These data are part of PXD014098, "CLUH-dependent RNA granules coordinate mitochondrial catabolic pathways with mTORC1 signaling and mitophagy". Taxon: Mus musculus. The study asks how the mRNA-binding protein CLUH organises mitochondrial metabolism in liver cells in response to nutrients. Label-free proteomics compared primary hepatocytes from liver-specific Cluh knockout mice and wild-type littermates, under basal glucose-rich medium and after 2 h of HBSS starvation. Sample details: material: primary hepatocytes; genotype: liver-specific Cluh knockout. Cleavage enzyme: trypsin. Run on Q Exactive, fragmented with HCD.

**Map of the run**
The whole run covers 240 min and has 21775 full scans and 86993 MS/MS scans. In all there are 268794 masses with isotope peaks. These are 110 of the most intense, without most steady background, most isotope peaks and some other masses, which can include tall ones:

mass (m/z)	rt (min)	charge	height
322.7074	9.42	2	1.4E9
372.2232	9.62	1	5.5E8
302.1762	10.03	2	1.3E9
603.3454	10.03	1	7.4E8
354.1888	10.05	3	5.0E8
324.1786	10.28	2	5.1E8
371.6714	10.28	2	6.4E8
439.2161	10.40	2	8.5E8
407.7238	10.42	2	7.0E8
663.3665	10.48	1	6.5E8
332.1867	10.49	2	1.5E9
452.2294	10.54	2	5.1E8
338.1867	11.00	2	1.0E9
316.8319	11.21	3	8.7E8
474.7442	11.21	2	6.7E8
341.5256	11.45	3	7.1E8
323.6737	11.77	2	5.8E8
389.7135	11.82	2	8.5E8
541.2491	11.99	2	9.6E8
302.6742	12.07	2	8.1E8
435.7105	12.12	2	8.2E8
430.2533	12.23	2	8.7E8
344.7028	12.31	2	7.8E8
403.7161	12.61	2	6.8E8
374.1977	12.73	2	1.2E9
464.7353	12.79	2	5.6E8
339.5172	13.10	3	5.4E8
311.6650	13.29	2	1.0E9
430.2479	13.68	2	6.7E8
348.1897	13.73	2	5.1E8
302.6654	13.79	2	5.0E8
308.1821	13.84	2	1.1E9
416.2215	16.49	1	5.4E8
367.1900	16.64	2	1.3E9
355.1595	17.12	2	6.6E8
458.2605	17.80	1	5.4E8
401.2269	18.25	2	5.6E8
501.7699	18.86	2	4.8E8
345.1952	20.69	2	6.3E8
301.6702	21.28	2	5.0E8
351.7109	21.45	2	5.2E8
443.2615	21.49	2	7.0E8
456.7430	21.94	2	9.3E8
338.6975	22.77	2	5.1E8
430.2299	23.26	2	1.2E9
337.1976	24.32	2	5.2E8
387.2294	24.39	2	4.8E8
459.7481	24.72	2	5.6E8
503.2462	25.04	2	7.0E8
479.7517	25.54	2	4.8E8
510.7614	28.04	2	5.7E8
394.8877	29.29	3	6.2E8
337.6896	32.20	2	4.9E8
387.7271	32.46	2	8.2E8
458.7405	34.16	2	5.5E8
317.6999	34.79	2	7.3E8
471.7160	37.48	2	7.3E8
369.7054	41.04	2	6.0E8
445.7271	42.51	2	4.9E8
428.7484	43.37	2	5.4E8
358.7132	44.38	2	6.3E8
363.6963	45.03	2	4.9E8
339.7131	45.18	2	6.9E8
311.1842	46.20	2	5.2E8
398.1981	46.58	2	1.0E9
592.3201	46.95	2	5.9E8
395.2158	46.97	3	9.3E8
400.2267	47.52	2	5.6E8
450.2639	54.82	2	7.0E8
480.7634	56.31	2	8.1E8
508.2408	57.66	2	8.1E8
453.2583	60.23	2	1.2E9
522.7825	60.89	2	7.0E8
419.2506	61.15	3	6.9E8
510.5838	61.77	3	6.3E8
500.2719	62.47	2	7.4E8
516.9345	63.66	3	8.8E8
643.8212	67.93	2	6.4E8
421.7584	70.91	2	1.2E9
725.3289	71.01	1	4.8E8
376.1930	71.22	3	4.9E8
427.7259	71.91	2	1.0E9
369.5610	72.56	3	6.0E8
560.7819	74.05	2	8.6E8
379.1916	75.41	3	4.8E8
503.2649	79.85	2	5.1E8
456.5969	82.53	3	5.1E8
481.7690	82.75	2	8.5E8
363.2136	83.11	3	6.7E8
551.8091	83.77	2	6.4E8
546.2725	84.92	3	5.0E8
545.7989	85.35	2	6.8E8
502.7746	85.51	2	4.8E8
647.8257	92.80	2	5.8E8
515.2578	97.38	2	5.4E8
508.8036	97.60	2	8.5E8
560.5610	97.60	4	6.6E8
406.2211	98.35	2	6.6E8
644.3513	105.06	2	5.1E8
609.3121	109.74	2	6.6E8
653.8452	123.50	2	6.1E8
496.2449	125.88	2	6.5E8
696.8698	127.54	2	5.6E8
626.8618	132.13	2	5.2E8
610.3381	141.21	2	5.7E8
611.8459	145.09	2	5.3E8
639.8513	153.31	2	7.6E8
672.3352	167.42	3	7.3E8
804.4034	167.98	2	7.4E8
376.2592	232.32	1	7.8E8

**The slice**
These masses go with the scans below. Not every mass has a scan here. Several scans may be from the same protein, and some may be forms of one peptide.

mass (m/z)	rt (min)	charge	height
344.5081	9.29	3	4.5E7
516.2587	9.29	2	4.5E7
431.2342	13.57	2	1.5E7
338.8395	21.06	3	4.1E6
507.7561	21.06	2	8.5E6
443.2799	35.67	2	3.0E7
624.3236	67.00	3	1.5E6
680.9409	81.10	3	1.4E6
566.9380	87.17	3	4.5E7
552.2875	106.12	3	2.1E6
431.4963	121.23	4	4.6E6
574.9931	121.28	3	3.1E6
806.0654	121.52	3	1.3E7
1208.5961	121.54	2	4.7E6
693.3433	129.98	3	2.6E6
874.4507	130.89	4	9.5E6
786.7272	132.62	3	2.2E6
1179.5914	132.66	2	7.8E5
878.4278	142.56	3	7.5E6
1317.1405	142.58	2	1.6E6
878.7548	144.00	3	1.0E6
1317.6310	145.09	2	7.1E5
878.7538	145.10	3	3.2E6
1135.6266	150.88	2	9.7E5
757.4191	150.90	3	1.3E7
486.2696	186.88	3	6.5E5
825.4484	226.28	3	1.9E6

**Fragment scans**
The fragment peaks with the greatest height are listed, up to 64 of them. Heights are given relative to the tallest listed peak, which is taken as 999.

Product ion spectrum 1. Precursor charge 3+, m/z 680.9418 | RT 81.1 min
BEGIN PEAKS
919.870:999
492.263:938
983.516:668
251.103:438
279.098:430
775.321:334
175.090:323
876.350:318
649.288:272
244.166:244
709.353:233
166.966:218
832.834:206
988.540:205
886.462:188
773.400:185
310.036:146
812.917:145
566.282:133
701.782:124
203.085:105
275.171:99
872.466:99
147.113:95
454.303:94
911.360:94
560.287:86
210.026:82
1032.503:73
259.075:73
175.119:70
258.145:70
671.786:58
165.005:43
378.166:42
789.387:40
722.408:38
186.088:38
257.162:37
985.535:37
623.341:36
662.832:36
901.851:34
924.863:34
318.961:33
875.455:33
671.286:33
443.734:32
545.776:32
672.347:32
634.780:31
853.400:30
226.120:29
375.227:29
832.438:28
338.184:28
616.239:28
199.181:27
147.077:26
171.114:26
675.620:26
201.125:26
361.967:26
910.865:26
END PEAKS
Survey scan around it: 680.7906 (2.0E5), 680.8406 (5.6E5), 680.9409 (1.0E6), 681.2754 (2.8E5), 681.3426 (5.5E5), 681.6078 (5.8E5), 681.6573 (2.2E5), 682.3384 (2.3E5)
Candidate: no confident match

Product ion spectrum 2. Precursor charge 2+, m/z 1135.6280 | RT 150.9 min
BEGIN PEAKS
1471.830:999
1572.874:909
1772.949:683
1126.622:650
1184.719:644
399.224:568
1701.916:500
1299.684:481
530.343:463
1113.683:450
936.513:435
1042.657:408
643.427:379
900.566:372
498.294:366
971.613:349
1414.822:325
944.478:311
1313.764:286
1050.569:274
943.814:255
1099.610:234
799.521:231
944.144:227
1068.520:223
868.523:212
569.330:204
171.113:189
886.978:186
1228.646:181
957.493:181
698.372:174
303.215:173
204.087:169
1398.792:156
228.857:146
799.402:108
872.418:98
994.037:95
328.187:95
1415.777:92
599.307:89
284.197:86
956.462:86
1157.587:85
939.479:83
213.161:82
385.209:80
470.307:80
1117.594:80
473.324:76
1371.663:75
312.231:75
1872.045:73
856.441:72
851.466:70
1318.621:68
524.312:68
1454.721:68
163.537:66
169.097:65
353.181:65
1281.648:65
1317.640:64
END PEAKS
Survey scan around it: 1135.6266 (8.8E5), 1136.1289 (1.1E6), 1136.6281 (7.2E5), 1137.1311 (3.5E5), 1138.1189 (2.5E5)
Candidate: AVLDVAETGTEAAAATGVIGGIRK 99%
Protein: Serine (or cysteine) peptidase inhibitor, clade A, member 3K (Serpina3k, A0A0R4J0I1)
Annotated peaks: 171.113 [b2]; 213.161 [internal VL]; 284.197 [b3]; 303.215 [y2]; 328.187 [internal VLD]; 399.224 [b4]; 473.324 [y4]; 498.294 [b5]; 530.343 [y5]; 569.330 [b6]; 643.427 [y6]; 698.372 [b7]; 799.521 [y8]; 851.466 [y18++]; 856.441 [b9]; 886.978 [y19++]; 900.566 [y9]; 936.513 [y20++]; 939.479 [b10-H2O]; 957.493 [b10]; 971.613 [y10]; 994.037 [y21++]; 1042.657 [y11]; 1050.569 [y22++]; 1068.520 [b11-H2O]; 1113.683 [y12]; 1126.622 [prec-H2O++]; 1157.587 [b12]; 1184.719 [y13]; 1281.648 [b14-H2O]; 1313.764 [y14]; 1414.822 [y15]; 1471.830 [y16]; 1572.874 [y17]; 1701.916 [y18]; 1772.949 [y19]; 1872.045 [y20]

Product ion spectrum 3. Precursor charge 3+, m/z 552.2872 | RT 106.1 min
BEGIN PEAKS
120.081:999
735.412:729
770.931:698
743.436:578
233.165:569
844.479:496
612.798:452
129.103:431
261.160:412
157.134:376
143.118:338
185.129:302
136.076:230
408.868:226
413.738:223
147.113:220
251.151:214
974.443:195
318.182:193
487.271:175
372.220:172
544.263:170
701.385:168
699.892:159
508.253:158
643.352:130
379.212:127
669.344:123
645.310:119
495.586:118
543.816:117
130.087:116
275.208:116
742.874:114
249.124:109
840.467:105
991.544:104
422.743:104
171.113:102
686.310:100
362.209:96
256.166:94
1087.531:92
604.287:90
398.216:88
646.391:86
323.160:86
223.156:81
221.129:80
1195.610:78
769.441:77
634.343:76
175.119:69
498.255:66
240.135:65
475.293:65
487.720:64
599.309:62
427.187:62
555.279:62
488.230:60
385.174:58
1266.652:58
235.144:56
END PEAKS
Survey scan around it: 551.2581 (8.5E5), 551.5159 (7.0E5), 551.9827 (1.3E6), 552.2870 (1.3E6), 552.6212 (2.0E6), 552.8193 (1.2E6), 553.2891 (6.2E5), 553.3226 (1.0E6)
Candidate: GIFLHLSNQHEFGR 99%
Protein: Multifunctional procollagen lysine hydroxylase and glycosyltransferase LH3 (Plod3, Q9R0E1)
Annotated peaks: 120.081 [Imm-F]; 143.118 [a2]; 171.113 [b2]; 175.119 [y1]; 318.182 [b3]; 323.160 [y5++]; 379.212 [y3]; 495.586 [y12+++]; 508.253 [y4]; 544.263 [y9++]; 604.287 [y10-NH3++]; 612.798 [y10++]; 645.310 [y5]; 669.344 [y11++]; 742.874 [y12++]; 974.443 [y8]; 1087.531 [y9]

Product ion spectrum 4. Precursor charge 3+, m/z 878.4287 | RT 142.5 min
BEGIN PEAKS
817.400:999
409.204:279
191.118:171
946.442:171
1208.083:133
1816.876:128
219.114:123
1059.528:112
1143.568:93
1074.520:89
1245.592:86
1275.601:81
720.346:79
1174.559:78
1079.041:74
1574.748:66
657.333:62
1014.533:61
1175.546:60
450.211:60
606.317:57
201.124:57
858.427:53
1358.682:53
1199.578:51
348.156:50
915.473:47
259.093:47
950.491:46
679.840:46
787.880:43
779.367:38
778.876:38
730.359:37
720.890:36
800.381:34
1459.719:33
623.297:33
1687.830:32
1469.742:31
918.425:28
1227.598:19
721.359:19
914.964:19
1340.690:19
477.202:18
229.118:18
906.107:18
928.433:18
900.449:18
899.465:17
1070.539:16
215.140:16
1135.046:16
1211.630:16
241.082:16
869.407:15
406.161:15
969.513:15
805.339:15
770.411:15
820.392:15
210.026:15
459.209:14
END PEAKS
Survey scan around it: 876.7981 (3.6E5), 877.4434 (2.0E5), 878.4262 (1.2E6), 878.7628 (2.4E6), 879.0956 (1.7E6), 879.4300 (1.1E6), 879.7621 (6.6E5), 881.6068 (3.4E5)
Candidate: AFEEEQALRGNLTDLEPNGVRSGM 99%
Protein: 4-hydroxyphenylpyruvate dioxygenase (Hpd, P49429)
Annotated peaks: 191.118 [a2]; 201.124 [internal DL-CO]; 215.140 [internal LT]; 219.114 [b2]; 229.118 [internal DL]; 241.082 [internal EE-H2O]; 259.093 [internal EE]; 348.156 [b3]; 406.161 [internal FEE]; 409.204 [y8++]; 450.211 [y4]; 459.209 [internal TDLE]; 477.202 [b4]; 623.297 [b11++]; 679.840 [b12++]; 720.346 [y7]; 721.359 [b13-H2O++]; 730.359 [b13++]; 778.876 [b14-H2O++]; 779.367 [b14-NH3++]; 787.880 [b14++]; 800.381 [y8-NH3]; 805.339 [b7]; 817.400 [y8]; 858.427 [y16++]; 914.964 [y17++]; 918.425 [b8]; 928.433 [y9-H2O]; 946.442 [y9]; 950.491 [y18++]; 1059.528 [y10]; 1070.539 [y20-NH3++]; 1074.520 [b9]; 1079.041 [y20++]; 1135.046 [y21-NH3++]; 1143.568 [y21++]; 1174.559 [y11]; 1199.578 [y22-NH3++]; 1208.083 [y22++]; 1245.592 [b11]; 1275.601 [y12]; 1358.682 [b12]; 1459.719 [b13]; 1574.748 [b14]; 1687.830 [b15]; 1816.876 [b16]

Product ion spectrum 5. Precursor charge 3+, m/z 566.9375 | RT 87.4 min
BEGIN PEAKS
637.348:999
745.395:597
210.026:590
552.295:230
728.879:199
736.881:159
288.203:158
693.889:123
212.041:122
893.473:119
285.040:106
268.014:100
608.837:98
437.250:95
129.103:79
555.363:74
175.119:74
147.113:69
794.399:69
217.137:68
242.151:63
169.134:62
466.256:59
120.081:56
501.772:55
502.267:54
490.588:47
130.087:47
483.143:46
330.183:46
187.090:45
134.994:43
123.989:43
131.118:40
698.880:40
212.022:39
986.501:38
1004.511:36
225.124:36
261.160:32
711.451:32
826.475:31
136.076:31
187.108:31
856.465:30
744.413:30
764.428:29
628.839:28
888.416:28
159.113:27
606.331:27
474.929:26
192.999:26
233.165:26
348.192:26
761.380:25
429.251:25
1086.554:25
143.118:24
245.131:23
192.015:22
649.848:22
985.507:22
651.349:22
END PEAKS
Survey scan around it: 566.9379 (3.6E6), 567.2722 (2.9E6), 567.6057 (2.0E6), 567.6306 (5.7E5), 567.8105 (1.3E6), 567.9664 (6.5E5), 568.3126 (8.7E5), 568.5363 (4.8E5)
Candidate: no peptide assigned

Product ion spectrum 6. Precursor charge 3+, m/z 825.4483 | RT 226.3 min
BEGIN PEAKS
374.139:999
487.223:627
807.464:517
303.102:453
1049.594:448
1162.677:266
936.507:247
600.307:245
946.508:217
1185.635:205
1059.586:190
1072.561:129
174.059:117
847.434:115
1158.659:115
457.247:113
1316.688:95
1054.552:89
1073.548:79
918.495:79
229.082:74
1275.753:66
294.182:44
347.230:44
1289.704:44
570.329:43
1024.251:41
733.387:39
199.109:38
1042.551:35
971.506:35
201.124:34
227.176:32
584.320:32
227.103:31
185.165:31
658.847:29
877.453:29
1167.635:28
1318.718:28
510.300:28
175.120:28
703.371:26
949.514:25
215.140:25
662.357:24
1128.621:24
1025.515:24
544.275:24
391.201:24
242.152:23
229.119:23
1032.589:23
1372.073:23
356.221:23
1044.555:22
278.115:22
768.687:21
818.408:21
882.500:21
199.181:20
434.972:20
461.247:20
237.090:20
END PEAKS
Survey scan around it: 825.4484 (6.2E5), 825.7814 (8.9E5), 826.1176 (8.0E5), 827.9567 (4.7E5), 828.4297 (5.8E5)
Candidate: KLISELDDGTLMVLVNYIYFK 99%
Protein: Serine (or cysteine) peptidase inhibitor, clade A, member 3K (Serpina3k, A0A0R4J0I1)
Annotated peaks: 294.182 [y2]; 391.201 [internal NYI]; 457.247 [y3]; 570.329 [y4]; 584.320 [b11-H2O++]; 658.847 [b12++]; 733.387 [y5]; 847.434 [y6]; 946.508 [y7]; 971.506 [b9]; 1042.551 [y8-NH3]; 1044.555 [a10]; 1054.552 [b10-H2O]; 1059.586 [y8]; 1072.561 [b10]; 1158.659 [y9]; 1167.635 [b11-H2O]; 1185.635 [b11]; 1289.704 [y10]; 1316.688 [b12]

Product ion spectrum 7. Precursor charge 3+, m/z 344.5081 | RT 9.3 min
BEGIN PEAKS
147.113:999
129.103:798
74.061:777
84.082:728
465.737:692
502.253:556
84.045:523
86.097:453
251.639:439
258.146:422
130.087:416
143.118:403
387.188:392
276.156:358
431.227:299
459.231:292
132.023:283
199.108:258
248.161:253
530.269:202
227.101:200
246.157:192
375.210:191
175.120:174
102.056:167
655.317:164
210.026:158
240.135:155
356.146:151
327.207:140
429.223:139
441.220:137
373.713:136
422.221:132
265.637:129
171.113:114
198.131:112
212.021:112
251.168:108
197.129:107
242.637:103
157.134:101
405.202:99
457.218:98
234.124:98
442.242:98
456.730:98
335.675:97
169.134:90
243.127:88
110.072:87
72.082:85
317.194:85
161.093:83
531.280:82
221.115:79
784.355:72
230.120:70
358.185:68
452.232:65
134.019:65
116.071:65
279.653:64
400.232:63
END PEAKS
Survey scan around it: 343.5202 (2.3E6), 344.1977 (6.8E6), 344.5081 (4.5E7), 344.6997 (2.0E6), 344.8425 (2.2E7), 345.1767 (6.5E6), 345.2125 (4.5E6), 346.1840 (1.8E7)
Candidate: TSRNAPEEK 99%
Protein: Stress-associated endoplasmic reticulum protein 1 (Serp1, Q9Z1W5)
Annotated peaks: 74.061 [y1++]; 84.045 [Imm-E-H2O]; 84.082 [Imm-K-NH3]; 102.056 [Imm-E]; 129.103 [y1-H2O]; 130.087 [y1-NH3]; 147.113 [y1]; 161.093 [a2]; 199.108 [internal PE-CO]; 221.115 [b4-H2O++]; 227.101 [internal PE]; 230.120 [b4++]; 258.146 [y2-H2O]; 265.637 [b5++]; 276.156 [y2]; 317.194 [a3]; 356.146 [internal PEE]; 358.185 [internal SRN]; 387.188 [y3-H2O]; 405.202 [y3]; 422.221 [y7++]; 429.223 [internal SRNA]; 441.220 [b4-H2O]; 456.730 [y8-H2O++]; 457.218 [y8-NH3++]; 459.231 [b4]; 465.737 [y8++]; 502.253 [y4]; 530.269 [b5]

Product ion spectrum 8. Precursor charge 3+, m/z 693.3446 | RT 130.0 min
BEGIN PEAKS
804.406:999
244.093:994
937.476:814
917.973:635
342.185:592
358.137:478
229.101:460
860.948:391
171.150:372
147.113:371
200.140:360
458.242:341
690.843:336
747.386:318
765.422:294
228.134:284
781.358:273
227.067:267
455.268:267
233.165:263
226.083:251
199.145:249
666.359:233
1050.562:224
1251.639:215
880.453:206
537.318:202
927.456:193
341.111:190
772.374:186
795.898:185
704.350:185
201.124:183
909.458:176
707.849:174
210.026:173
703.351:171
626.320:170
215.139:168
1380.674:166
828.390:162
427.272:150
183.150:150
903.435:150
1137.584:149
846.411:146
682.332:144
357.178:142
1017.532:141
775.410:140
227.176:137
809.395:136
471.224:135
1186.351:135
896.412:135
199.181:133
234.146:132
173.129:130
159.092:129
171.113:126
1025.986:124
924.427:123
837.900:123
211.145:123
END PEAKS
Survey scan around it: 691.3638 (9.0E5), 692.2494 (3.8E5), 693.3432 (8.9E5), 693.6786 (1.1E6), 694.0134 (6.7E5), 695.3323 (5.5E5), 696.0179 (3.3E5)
Candidate: unknown

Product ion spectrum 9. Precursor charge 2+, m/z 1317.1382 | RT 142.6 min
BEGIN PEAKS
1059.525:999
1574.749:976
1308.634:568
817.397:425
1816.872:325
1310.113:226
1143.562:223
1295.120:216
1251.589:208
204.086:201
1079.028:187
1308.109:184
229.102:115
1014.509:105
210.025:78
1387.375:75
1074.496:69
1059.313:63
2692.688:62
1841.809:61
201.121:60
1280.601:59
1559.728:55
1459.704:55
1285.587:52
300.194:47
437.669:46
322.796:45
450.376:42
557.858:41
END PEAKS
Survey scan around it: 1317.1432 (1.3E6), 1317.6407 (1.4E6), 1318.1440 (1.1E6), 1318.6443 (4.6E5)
The same neutral mass as scan 4, in a different charge state and at about the same time. Shared peaks include that scan's b13, b14, b16, y8, y10, y20++ and y21++.
Candidate: AFEEEQALRGNLTDLEPNGVRSGM 90%
Protein: 4-hydroxyphenylpyruvate dioxygenase (Hpd, P49429)
Annotated peaks: 817.397 [y8]; 1014.509 [y19++]; 1059.525 [y10]; 1079.028 [y20++]; 1143.562 [y21++]; 1308.109 [prec-H2O++]; 1308.634 [prec-NH3++]; 1459.704 [b13]; 1559.728 [y15]; 1574.749 [b14]; 1816.872 [b16]

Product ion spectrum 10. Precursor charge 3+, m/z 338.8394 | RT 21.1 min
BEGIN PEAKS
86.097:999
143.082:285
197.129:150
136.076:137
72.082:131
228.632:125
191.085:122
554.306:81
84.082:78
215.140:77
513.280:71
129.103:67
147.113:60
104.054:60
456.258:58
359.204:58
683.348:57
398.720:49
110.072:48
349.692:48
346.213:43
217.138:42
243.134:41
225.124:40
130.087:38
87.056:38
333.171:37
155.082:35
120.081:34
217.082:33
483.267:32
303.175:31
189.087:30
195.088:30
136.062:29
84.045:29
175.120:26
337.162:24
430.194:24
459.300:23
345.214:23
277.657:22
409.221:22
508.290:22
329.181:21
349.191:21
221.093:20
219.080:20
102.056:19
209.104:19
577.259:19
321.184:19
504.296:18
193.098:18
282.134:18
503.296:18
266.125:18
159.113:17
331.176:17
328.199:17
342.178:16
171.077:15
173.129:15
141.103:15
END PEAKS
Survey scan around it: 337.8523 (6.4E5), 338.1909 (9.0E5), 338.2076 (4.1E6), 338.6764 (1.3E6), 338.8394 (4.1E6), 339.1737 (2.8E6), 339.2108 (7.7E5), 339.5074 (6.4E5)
Candidate: SMLEAHQAK 99%
Protein: Stimulated by retinoic acid gene 6 protein-like (Stra6l, Q9DBN1)
Annotated peaks: 84.045 [Imm-E-H2O]; 84.082 [Imm-K-NH3]; 86.097 [Imm-L/I]; 102.056 [Imm-E]; 104.054 [Imm-M]; 110.072 [Imm-H]; 129.103 [y1-H2O]; 130.087 [y1-NH3]; 147.113 [y1]; 191.085 [a2]; 209.104 [internal AH]; 215.140 [internal LE-CO]; 219.080 [b2]; 225.124 [internal LE-H2O]; 243.134 [internal LE]; 266.125 [internal HQ]; 277.657 [y5++]; 328.199 [y3-H2O]; 329.181 [y3-NH3]; 333.171 [y6-H2O++]; 337.162 [internal AHQ]; 342.178 [y6++]; 346.213 [y3]; 398.720 [y7++]; 483.267 [y4]; 554.306 [y5]; 683.348 [y6]

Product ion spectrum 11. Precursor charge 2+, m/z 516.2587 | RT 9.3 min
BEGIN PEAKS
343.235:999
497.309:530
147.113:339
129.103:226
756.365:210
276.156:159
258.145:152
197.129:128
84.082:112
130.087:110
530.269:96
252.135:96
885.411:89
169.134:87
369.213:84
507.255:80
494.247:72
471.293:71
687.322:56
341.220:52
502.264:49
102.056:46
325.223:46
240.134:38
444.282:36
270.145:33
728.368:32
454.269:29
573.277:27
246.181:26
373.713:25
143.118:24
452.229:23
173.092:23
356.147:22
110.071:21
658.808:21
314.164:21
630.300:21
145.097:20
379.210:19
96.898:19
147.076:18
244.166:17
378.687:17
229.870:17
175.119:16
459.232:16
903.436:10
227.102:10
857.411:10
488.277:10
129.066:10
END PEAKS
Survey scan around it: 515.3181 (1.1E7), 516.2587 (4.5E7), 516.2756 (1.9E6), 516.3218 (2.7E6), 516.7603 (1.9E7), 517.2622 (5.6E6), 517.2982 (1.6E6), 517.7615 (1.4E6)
The same neutral mass as scan 7, at another charge and at about the same time. The peaks in common include scan 7's b4, b5, y1 and y2.
Candidate: TSRNAPEEK 99%
Protein: Stress-associated endoplasmic reticulum protein 1 (Serp1, Q9Z1W5)
Annotated peaks: 84.082 [Imm-K-NH3]; 102.056 [Imm-E]; 129.103 [y1-H2O]; 130.087 [y1-NH3]; 147.113 [y1]; 258.145 [y2-H2O]; 276.156 [y2]; 314.164 [b6++]; 356.147 [internal PEE]; 378.687 [b7++]; 459.232 [b4]; 507.255 [prec-H2O++]; 530.269 [b5]; 728.368 [a7]; 756.365 [b7]; 857.411 [a8]; 885.411 [b8]

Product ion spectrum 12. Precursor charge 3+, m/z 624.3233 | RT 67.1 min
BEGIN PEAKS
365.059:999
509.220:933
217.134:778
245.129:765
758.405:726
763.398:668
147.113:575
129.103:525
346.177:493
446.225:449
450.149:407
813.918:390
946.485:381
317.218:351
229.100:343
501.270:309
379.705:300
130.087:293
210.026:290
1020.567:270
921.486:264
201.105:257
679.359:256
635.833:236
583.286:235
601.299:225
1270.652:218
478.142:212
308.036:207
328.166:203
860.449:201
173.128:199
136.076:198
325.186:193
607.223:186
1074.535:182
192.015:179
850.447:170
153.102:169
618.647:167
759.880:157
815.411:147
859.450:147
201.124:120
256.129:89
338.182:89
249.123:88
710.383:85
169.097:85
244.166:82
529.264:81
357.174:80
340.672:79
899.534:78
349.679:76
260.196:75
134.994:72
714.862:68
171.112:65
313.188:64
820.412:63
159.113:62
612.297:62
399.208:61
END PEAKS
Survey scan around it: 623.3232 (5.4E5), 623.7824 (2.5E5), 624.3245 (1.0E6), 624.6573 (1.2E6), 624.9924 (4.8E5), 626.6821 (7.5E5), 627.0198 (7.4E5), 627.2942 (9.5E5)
Candidate: PFTPASPVQSTPSKPSDK 99%
Protein: Calpastatin (Cast, P51125)
Annotated peaks: 129.103 [y1-H2O]; 130.087 [y1-NH3]; 147.113 [y1]; 169.097 [internal PA]; 217.134 [a2]; 245.129 [b2]; 249.123 [internal FT]; 256.129 [internal PAS]; 313.188 [internal PSK]; 325.186 [internal PVQ]; 328.166 [b3-H2O]; 346.177 [b3]; 357.174 [internal TPAS]; 379.705 [y7++]; 446.225 [y4]; 529.264 [y10-NH3++]; 583.286 [b6-H2O]; 601.299 [b6]; 612.297 [internal PSKPSD]; 618.647 [prec-NH3+++]; 635.833 [y12++]; 679.359 [y13++]; 714.862 [y14++]; 758.405 [y7]; 763.398 [y15++]; 813.918 [y16++]; 859.450 [y8]; 946.485 [y9]; 1074.535 [y10]; 1270.652 [y12]

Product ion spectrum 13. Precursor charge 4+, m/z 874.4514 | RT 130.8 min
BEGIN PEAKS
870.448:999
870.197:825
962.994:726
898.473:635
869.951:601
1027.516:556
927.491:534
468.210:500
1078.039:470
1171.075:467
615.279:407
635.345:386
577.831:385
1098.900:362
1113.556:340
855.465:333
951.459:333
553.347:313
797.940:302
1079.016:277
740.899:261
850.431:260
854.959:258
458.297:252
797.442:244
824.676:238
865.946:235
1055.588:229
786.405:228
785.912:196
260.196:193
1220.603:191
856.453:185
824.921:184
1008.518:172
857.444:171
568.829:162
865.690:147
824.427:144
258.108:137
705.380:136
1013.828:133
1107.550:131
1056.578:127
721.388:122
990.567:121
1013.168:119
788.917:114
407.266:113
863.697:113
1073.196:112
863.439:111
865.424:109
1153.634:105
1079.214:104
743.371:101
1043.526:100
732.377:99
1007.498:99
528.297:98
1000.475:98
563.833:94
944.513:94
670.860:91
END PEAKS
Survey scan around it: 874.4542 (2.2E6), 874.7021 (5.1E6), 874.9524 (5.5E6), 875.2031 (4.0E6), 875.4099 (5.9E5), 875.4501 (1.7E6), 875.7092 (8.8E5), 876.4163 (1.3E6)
Candidate: unidentified

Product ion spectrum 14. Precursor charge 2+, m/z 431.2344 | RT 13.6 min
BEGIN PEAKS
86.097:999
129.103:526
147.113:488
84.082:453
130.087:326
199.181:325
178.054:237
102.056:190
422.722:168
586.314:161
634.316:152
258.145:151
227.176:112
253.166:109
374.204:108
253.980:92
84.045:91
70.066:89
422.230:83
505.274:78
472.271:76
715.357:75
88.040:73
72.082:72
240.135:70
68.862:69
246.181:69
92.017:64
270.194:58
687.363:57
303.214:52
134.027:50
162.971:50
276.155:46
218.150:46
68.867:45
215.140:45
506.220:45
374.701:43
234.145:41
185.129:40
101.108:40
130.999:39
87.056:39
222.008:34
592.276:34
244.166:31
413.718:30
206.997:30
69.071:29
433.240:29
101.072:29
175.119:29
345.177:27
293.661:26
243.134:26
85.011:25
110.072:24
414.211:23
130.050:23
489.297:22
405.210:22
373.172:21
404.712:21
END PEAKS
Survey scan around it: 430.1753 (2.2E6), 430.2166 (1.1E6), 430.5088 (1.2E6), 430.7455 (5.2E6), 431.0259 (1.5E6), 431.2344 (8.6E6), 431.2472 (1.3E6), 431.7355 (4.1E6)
Candidate: IRMANEK 98%
Protein: Stress-associated endoplasmic reticulum protein 1 (Serp1, Q9Z1W5) (or a close relative)
Annotated peaks: 84.045 [Imm-E-H2O]; 84.082 [Imm-K-NH3]; 86.097 [Imm-L/I]; 87.056 [Imm-N]; 101.108 [Imm-K]; 102.056 [Imm-E]; 129.103 [y1-H2O]; 130.087 [y1-NH3]; 147.113 [y1]; 253.166 [b2-NH3]; 258.145 [y2-H2O]; 270.194 [b2]; 276.155 [y2]; 293.661 [b5++]; 373.172 [y3-NH3]; 422.230 [prec-H2O++]; 422.722 [prec-NH3++]; 472.271 [b4]; 586.314 [b5]; 592.276 [y5]; 687.363 [a6]; 715.357 [b6]

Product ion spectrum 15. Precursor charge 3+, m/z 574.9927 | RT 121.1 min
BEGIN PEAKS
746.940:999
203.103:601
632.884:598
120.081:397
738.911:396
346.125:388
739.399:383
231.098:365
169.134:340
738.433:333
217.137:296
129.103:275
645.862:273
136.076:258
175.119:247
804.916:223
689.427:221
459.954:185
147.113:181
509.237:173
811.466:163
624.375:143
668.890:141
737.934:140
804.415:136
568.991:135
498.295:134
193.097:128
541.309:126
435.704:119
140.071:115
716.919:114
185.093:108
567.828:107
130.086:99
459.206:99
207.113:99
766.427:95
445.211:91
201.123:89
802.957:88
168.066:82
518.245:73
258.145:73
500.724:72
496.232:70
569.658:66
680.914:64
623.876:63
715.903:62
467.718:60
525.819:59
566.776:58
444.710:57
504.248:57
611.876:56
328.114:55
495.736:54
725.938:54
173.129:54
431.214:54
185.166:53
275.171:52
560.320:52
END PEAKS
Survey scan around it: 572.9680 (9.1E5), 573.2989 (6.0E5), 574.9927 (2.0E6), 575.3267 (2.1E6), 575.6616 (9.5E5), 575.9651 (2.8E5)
Candidate: TEDIITAIRHLRER 90%
Protein: 4-hydroxyphenylpyruvate dioxygenase (Hpd, P49429)
Annotated peaks: 175.119 [y1]; 203.103 [a2]; 231.098 [b2]; 328.114 [b3-H2O]; 346.125 [b3]; 431.214 [a4]; 459.206 [b4]; 459.954 [y11+++]; 498.295 [y12+++]; 525.819 [y8++]; 541.309 [y13+++]; 567.828 [y9-NH3++]; 568.991 [prec-H2O+++]; 623.876 [y10-H2O++]; 624.375 [y10-NH3++]; 632.884 [y10++]; 680.914 [y11-NH3++]; 689.427 [y11++]; 737.934 [y12-H2O++]; 738.433 [y12-NH3++]; 746.940 [y12++]; 811.466 [y13++]

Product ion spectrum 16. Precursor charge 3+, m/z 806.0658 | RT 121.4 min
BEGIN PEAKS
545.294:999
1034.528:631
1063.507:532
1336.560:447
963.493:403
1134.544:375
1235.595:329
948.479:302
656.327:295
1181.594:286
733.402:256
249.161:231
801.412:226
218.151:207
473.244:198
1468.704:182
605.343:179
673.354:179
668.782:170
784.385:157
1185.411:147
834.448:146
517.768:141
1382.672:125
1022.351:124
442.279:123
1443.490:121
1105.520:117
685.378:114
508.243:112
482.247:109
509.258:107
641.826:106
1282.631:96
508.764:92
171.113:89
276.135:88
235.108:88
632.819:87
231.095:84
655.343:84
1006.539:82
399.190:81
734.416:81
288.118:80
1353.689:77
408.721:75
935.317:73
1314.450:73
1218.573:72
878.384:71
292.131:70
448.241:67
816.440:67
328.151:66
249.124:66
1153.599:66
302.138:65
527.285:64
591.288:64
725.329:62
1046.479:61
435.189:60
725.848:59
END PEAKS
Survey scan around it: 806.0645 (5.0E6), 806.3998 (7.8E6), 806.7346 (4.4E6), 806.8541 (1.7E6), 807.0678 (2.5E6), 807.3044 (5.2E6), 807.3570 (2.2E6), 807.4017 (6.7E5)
Candidate: TRALYQTEAFTADFQQPTEAK 99%
Protein: Serine (or cysteine) peptidase inhibitor, clade A, member 3K (Serpina3k, A0A0R4J0I1)
Annotated peaks: 218.151 [y2]; 249.124 [internal FT]; 276.135 [internal FQ]; 288.118 [internal TAD]; 292.131 [internal YQ]; 302.138 [internal TEA]; 328.151 [internal PTE]; 399.190 [internal PTEA]; 408.721 [b7-H2O++]; 435.189 [internal FTAD]; 442.279 [b4]; 448.241 [y4]; 473.244 [b8-H2O++]; 482.247 [b8++]; 508.764 [b9-H2O++]; 509.258 [b9-NH3++]; 517.768 [b9++]; 527.285 [y5-H2O]; 545.294 [y5]; 605.343 [b5]; 632.819 [b11-H2O++]; 641.826 [b11++]; 655.343 [y6-H2O]; 656.327 [y6-NH3]; 673.354 [y6]; 725.848 [b13-H2O++]; 733.402 [b6]; 784.385 [y7-NH3]; 801.412 [y7]; 816.440 [b7-H2O]; 834.448 [b7]; 948.479 [y8]; 963.493 [b8]; 1006.539 [a9]; 1034.528 [b9]; 1046.479 [y9-NH3]; 1063.507 [y9]; 1134.544 [y10]; 1153.599 [a10]; 1181.594 [b10]; 1218.573 [y11-NH3]; 1235.595 [y11]; 1353.689 [b12]; 1382.672 [y12]; 1468.704 [b13]

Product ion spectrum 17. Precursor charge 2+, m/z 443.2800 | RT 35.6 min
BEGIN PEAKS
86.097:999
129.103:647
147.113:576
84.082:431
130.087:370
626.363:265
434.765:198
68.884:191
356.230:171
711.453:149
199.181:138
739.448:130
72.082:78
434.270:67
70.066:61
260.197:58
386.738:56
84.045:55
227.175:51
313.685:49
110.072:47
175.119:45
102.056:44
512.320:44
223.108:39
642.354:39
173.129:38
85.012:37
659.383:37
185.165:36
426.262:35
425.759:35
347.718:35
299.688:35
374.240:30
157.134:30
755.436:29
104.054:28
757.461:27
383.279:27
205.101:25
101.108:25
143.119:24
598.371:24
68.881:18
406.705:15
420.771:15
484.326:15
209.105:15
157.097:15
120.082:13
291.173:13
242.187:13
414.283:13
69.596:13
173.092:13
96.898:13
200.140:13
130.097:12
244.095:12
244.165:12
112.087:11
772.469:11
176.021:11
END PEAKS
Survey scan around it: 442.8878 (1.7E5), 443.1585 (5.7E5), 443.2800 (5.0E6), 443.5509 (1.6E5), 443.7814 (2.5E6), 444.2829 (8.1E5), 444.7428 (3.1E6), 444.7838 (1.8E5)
Candidate: LLRENLK 99%
Protein: 4-hydroxyphenylpyruvate dioxygenase (Hpd, P49429) (or a close relative)
Annotated peaks: 84.045 [Imm-E-H2O]; 84.082 [Imm-K-NH3]; 86.097 [Imm-L/I]; 101.108 [Imm-K]; 102.056 [Imm-E]; 112.087 [Imm-R-NH3]; 129.103 [y1-H2O]; 130.087 [y1-NH3]; 147.113 [y1]; 199.181 [a2]; 227.175 [b2]; 242.187 [y2-H2O]; 244.095 [internal EN]; 260.197 [y2]; 313.685 [b5++]; 356.230 [y3-H2O]; 374.240 [y3]; 383.279 [b3]; 386.738 [y6++]; 434.765 [prec-NH3++]; 484.326 [a4]; 512.320 [b4]; 598.371 [a5]; 626.363 [b5]; 642.354 [y5-NH3]; 659.383 [y5]; 711.453 [a6]; 739.448 [b6]; 755.436 [y6-NH3]; 772.469 [y6]

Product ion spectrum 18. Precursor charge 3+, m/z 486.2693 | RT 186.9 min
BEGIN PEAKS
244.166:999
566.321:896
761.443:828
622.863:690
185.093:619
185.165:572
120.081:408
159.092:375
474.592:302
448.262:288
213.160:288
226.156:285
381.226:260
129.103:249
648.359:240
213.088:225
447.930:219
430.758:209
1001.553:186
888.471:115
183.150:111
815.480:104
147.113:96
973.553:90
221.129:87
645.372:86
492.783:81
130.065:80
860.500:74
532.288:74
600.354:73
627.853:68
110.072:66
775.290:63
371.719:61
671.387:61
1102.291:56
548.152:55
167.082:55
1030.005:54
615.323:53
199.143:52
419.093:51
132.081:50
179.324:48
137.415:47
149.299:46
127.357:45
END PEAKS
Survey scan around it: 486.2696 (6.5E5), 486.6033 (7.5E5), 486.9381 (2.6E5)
Candidate: DPLFRLDLGWPK 99%
Protein: NHL repeat-containing protein 3 (Nhlrc3, Q8CCH2)
Annotated peaks: 120.081 [Imm-F]; 129.103 [y1-H2O]; 147.113 [y1]; 159.092 [Imm-W]; 185.093 [a2]; 213.088 [b2]; 226.156 [y2-H2O]; 244.166 [y2]; 371.719 [b6++]; 447.930 [y11+++]; 448.262 [y11+++ isotope]; 492.783 [y8++]; 532.288 [internal FRLD]; 566.321 [y9++]; 600.354 [y5]; 622.863 [y10++]; 671.387 [y11++]

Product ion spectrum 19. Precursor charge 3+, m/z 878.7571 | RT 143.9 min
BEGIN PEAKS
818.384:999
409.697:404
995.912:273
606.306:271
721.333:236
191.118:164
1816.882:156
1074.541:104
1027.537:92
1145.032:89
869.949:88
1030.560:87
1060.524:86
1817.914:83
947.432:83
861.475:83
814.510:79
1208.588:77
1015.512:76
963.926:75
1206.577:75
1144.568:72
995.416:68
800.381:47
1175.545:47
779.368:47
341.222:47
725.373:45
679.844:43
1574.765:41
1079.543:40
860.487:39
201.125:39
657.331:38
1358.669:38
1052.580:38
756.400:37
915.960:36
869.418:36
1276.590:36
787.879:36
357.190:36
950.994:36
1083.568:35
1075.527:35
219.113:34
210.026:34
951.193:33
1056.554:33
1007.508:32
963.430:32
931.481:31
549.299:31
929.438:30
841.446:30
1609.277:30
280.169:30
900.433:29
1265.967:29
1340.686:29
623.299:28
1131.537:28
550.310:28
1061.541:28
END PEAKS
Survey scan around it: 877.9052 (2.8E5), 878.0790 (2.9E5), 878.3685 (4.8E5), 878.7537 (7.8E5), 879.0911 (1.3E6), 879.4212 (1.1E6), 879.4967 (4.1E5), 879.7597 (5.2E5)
Compared with scan 4, the neutral mass is about 0.99 Da heavier. The peaks in common include that scan's b2, b9, b11++, b12, b12++, b14, b14++ and b16. Moved by the same mass, divided by the ion's charge: that scan's y7 to 721.333, y8 to 818.384, y8++ to 409.697, y9 to 947.432, y10 to 1060.524.
Candidate: AFEEEQALRGNLTDLEPN[Deamidated]GVRSGM 98%
Protein: 4-hydroxyphenylpyruvate dioxygenase (Hpd, P49429)
Annotated peaks: 191.118 [a2]; 219.113 [b2]; 409.697 [y8++]; 606.306 [y6]; 623.299 [b11++]; 679.844 [b12++]; 721.333 [y7]; 779.368 [b14-NH3++]; 787.879 [b14++]; 800.381 [y8-H2O]; 818.384 [y8]; 900.433 [b16-NH3++]; 947.432 [y9]; 950.994 [y18++]; 1060.524 [y10]; 1074.541 [b9]; 1079.543 [y20++]; 1131.537 [b10]; 1175.545 [y11]; 1208.588 [y22++]; 1276.590 [y12]; 1340.686 [b12-H2O]; 1358.669 [b12]; 1574.765 [b14]; 1816.882 [b16]

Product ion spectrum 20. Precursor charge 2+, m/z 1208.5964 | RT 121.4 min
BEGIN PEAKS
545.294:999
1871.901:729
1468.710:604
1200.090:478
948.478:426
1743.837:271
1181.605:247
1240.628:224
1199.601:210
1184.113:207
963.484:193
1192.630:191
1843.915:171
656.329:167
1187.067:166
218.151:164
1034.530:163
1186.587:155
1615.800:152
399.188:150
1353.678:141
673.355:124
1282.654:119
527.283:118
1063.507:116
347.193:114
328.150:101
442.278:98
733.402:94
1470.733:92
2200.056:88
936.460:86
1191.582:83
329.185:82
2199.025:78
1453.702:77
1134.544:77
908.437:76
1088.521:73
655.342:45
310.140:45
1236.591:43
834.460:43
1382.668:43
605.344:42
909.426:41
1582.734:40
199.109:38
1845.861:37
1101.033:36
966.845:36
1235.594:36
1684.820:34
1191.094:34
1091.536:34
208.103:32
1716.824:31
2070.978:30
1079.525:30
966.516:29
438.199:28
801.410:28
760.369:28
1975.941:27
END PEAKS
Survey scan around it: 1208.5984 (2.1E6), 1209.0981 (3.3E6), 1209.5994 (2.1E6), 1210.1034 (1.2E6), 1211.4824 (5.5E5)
The same neutral mass as scan 16, in a different charge state and at about the same time. The peaks in common include that scan's y5, y6, y7, y8, y9, y10, y11 and y12.
Candidate: TRALYQTEAFTADFQQPTEAK 99%
Protein: Serine (or cysteine) peptidase inhibitor, clade A, member 3K (Serpina3k, A0A0R4J0I1)
Annotated peaks: 199.109 [internal PT]; 218.151 [y2]; 310.140 [internal PTE-H2O]; 328.150 [internal PTE]; 329.185 [y3-H2O]; 347.193 [y3]; 399.188 [internal PTEA]; 442.278 [b4]; 527.283 [y5-H2O]; 545.294 [y5]; 605.344 [b5]; 655.342 [y6-H2O]; 656.329 [y6-NH3]; 673.355 [y6]; 733.402 [b6]; 801.410 [y7]; 834.460 [b7]; 936.460 [b16++]; 948.478 [y8]; 963.484 [b8]; 1034.530 [b9]; 1063.507 [y9]; 1134.544 [y10]; 1181.605 [b10]; 1199.601 [prec-H2O++]; 1200.090 [prec-NH3++]; 1235.594 [y11]; 1236.591 [y11 isotope]; 1282.654 [b11]; 1353.678 [b12]; 1382.668 [y12]; 1453.702 [y13]; 1468.710 [b13]; 1582.734 [y14]; 1615.800 [b14]; 1743.837 [b15]; 1871.901 [b16]; 2070.978 [y18-NH3]; 2199.025 [b19]

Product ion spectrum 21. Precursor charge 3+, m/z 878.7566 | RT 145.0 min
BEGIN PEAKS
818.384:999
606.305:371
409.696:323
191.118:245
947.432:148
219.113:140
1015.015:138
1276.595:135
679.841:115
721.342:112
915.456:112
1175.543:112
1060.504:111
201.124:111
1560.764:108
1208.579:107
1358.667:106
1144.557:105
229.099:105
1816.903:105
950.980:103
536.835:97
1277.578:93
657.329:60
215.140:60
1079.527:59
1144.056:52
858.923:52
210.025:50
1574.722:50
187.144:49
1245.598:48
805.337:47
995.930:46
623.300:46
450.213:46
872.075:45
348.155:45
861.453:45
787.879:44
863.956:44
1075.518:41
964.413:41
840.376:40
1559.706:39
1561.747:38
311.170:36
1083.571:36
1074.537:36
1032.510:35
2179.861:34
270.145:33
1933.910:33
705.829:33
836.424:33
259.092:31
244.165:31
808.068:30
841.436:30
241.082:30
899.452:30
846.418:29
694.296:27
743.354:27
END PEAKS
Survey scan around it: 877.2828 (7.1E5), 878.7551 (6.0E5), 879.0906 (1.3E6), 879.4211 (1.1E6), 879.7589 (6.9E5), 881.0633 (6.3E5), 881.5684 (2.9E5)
The same precursor as scan 19. Shared peaks include scan 19's y8++, y9, y10, y11, y12, y18++, y20++ and y22++.
Candidate: AFEEEQALRGNLTDLEPN[Deamidated]GVRSGM 99%
Protein: 4-hydroxyphenylpyruvate dioxygenase (Hpd, P49429)
Annotated peaks: 187.144 [internal LT-CO]; 191.118 [a2]; 215.140 [internal LT]; 219.113 [b2]; 241.082 [internal EE-H2O]; 259.092 [internal EE]; 348.155 [b3]; 409.696 [y8++]; 450.213 [y4]; 606.305 [y6]; 623.300 [b11++]; 679.841 [b12++]; 721.342 [y7]; 743.354 [y14-H2O++]; 787.879 [b14++]; 805.337 [b7]; 818.384 [y8]; 858.923 [y16++]; 915.456 [y17++]; 947.432 [y9]; 950.980 [y18++]; 1015.015 [y19++]; 1060.504 [y10]; 1074.537 [b9]; 1079.527 [y20++]; 1144.056 [y21++]; 1144.557 [y21++ isotope]; 1175.543 [y11]; 1208.579 [y22++]; 1245.598 [b11]; 1276.595 [y12]; 1358.667 [b12]; 1816.903 [b16]

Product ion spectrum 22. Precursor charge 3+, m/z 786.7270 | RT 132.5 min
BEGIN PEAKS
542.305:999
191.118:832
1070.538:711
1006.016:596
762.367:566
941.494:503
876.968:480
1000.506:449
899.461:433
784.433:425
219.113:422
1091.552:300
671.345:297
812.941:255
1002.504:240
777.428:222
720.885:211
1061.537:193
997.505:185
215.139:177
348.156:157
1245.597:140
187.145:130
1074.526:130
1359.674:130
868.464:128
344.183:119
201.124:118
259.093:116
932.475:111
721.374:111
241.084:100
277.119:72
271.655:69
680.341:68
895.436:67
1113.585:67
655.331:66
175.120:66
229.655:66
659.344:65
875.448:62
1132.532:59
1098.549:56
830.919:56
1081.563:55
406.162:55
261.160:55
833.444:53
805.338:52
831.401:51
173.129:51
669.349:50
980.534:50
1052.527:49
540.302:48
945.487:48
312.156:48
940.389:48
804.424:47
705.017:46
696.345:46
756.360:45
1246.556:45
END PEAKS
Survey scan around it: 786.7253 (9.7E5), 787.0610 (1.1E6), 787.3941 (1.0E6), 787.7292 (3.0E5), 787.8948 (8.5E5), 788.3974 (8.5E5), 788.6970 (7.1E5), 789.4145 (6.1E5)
Compared with scan 9, the neutral mass is about 275.10 Da lighter. Shifted by that mass, divided by the ion's charge: that scan's y8 to 542.305 (y5 here), y10 to 784.433 (y7 here), y19++ to 876.968 (y16++ here), y20++ to 941.494 (y17++ here), y21++ to 1006.016 (y18++ here).
Candidate: AFEEEQALRGNLTDLEPNGVR 99%
Protein: 4-hydroxyphenylpyruvate dioxygenase (Hpd, P49429)
Annotated peaks: 175.120 [y1]; 187.145 [internal LT-CO]; 191.118 [a2]; 215.139 [internal LT]; 219.113 [b2]; 241.084 [internal EE-H2O]; 259.093 [internal EE]; 271.655 [y5++]; 277.119 [internal FE]; 348.156 [b3]; 406.162 [internal FEE]; 542.305 [y5]; 671.345 [y6]; 720.885 [y13++]; 777.428 [y14++]; 784.433 [y7]; 804.424 [y15-NH3++]; 805.338 [b7]; 812.941 [y15++]; 868.464 [y16-NH3++]; 876.968 [y16++]; 899.461 [y8]; 941.494 [y17++]; 997.505 [y18-NH3++]; 1000.506 [y9]; 1006.016 [y18++]; 1061.537 [y19-H2O++]; 1070.538 [y19++]; 1074.526 [b9]; 1113.585 [y10]; 1245.597 [b11]

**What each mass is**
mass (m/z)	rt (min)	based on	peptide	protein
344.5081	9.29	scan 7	TSRNAPEEK	Serp1
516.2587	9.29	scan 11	TSRNAPEEK	Serp1
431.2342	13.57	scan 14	IRMANEK	Serp1 (or a close relative)
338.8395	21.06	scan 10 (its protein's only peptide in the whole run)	SMLEAHQAK	Stra6l (rests on one peptide)
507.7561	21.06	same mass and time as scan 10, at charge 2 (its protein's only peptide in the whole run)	SMLEAHQAK	Stra6l (rests on one peptide)
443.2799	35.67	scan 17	LLRENLK	Hpd (or a close relative)
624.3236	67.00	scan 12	PFTPASPVQSTPSKPSDK	Cast
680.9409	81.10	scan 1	unknown	-
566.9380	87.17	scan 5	unknown	-
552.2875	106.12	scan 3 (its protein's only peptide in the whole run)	GIFLHLSNQHEFGR	Plod3 (rests on one peptide)
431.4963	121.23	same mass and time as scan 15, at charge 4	TEDIITAIRHLRER	Hpd
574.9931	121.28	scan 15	TEDIITAIRHLRER	Hpd
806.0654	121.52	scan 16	TRALYQTEAFTADFQQPTEAK	Serpina3k
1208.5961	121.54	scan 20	TRALYQTEAFTADFQQPTEAK	Serpina3k
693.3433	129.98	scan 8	unknown	-
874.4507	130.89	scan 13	unknown	-
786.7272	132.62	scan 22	AFEEEQALRGNLTDLEPNGVR	Hpd
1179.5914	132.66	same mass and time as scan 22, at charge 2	AFEEEQALRGNLTDLEPNGVR	Hpd
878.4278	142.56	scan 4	AFEEEQALRGNLTDLEPNGVRSGM	Hpd
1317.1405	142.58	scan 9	AFEEEQALRGNLTDLEPNGVRSGM	Hpd
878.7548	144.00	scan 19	AFEEEQALRGNLTDLEPN[Deamidated]GVRSGM	Hpd
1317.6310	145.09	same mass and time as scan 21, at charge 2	AFEEEQALRGNLTDLEPN[Deamidated]GVRSGM	Hpd
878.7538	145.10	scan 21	AFEEEQALRGNLTDLEPN[Deamidated]GVRSGM	Hpd
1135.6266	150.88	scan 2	AVLDVAETGTEAAAATGVIGGIRK	Serpina3k
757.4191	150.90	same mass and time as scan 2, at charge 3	AVLDVAETGTEAAAATGVIGGIRK	Serpina3k
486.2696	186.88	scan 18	DPLFRLDLGWPK	Nhlrc3
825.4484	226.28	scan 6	KLISELDDGTLMVLVNYIYFK	Serpina3k

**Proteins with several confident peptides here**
- Scans 2, 6, 16 and 20: 3 peptides of Serine (or cysteine) peptidase inhibitor, clade A, member 3K (Serpina3k, A0A0R4J0I1). These scans cover residues 156-176, 193-213 and 361-384 of its 418 residues.
- Scans 4, 9, 15, 17, 19, 21 and 22: 4 peptides of 4-hydroxyphenylpyruvate dioxygenase (Hpd, P49429). These scans cover residues 271-284, 298-304 and 370-393 of its 393 residues. 1 of the peptides could also come from a close relative.
- Scans 7, 11 and 14: 2 peptides of Stress-associated endoplasmic reticulum protein 1 (Serp1, Q9Z1W5). These scans cover residues 7-13 and 27-35 of its 66 residues. 1 of the peptides could also come from a close relative.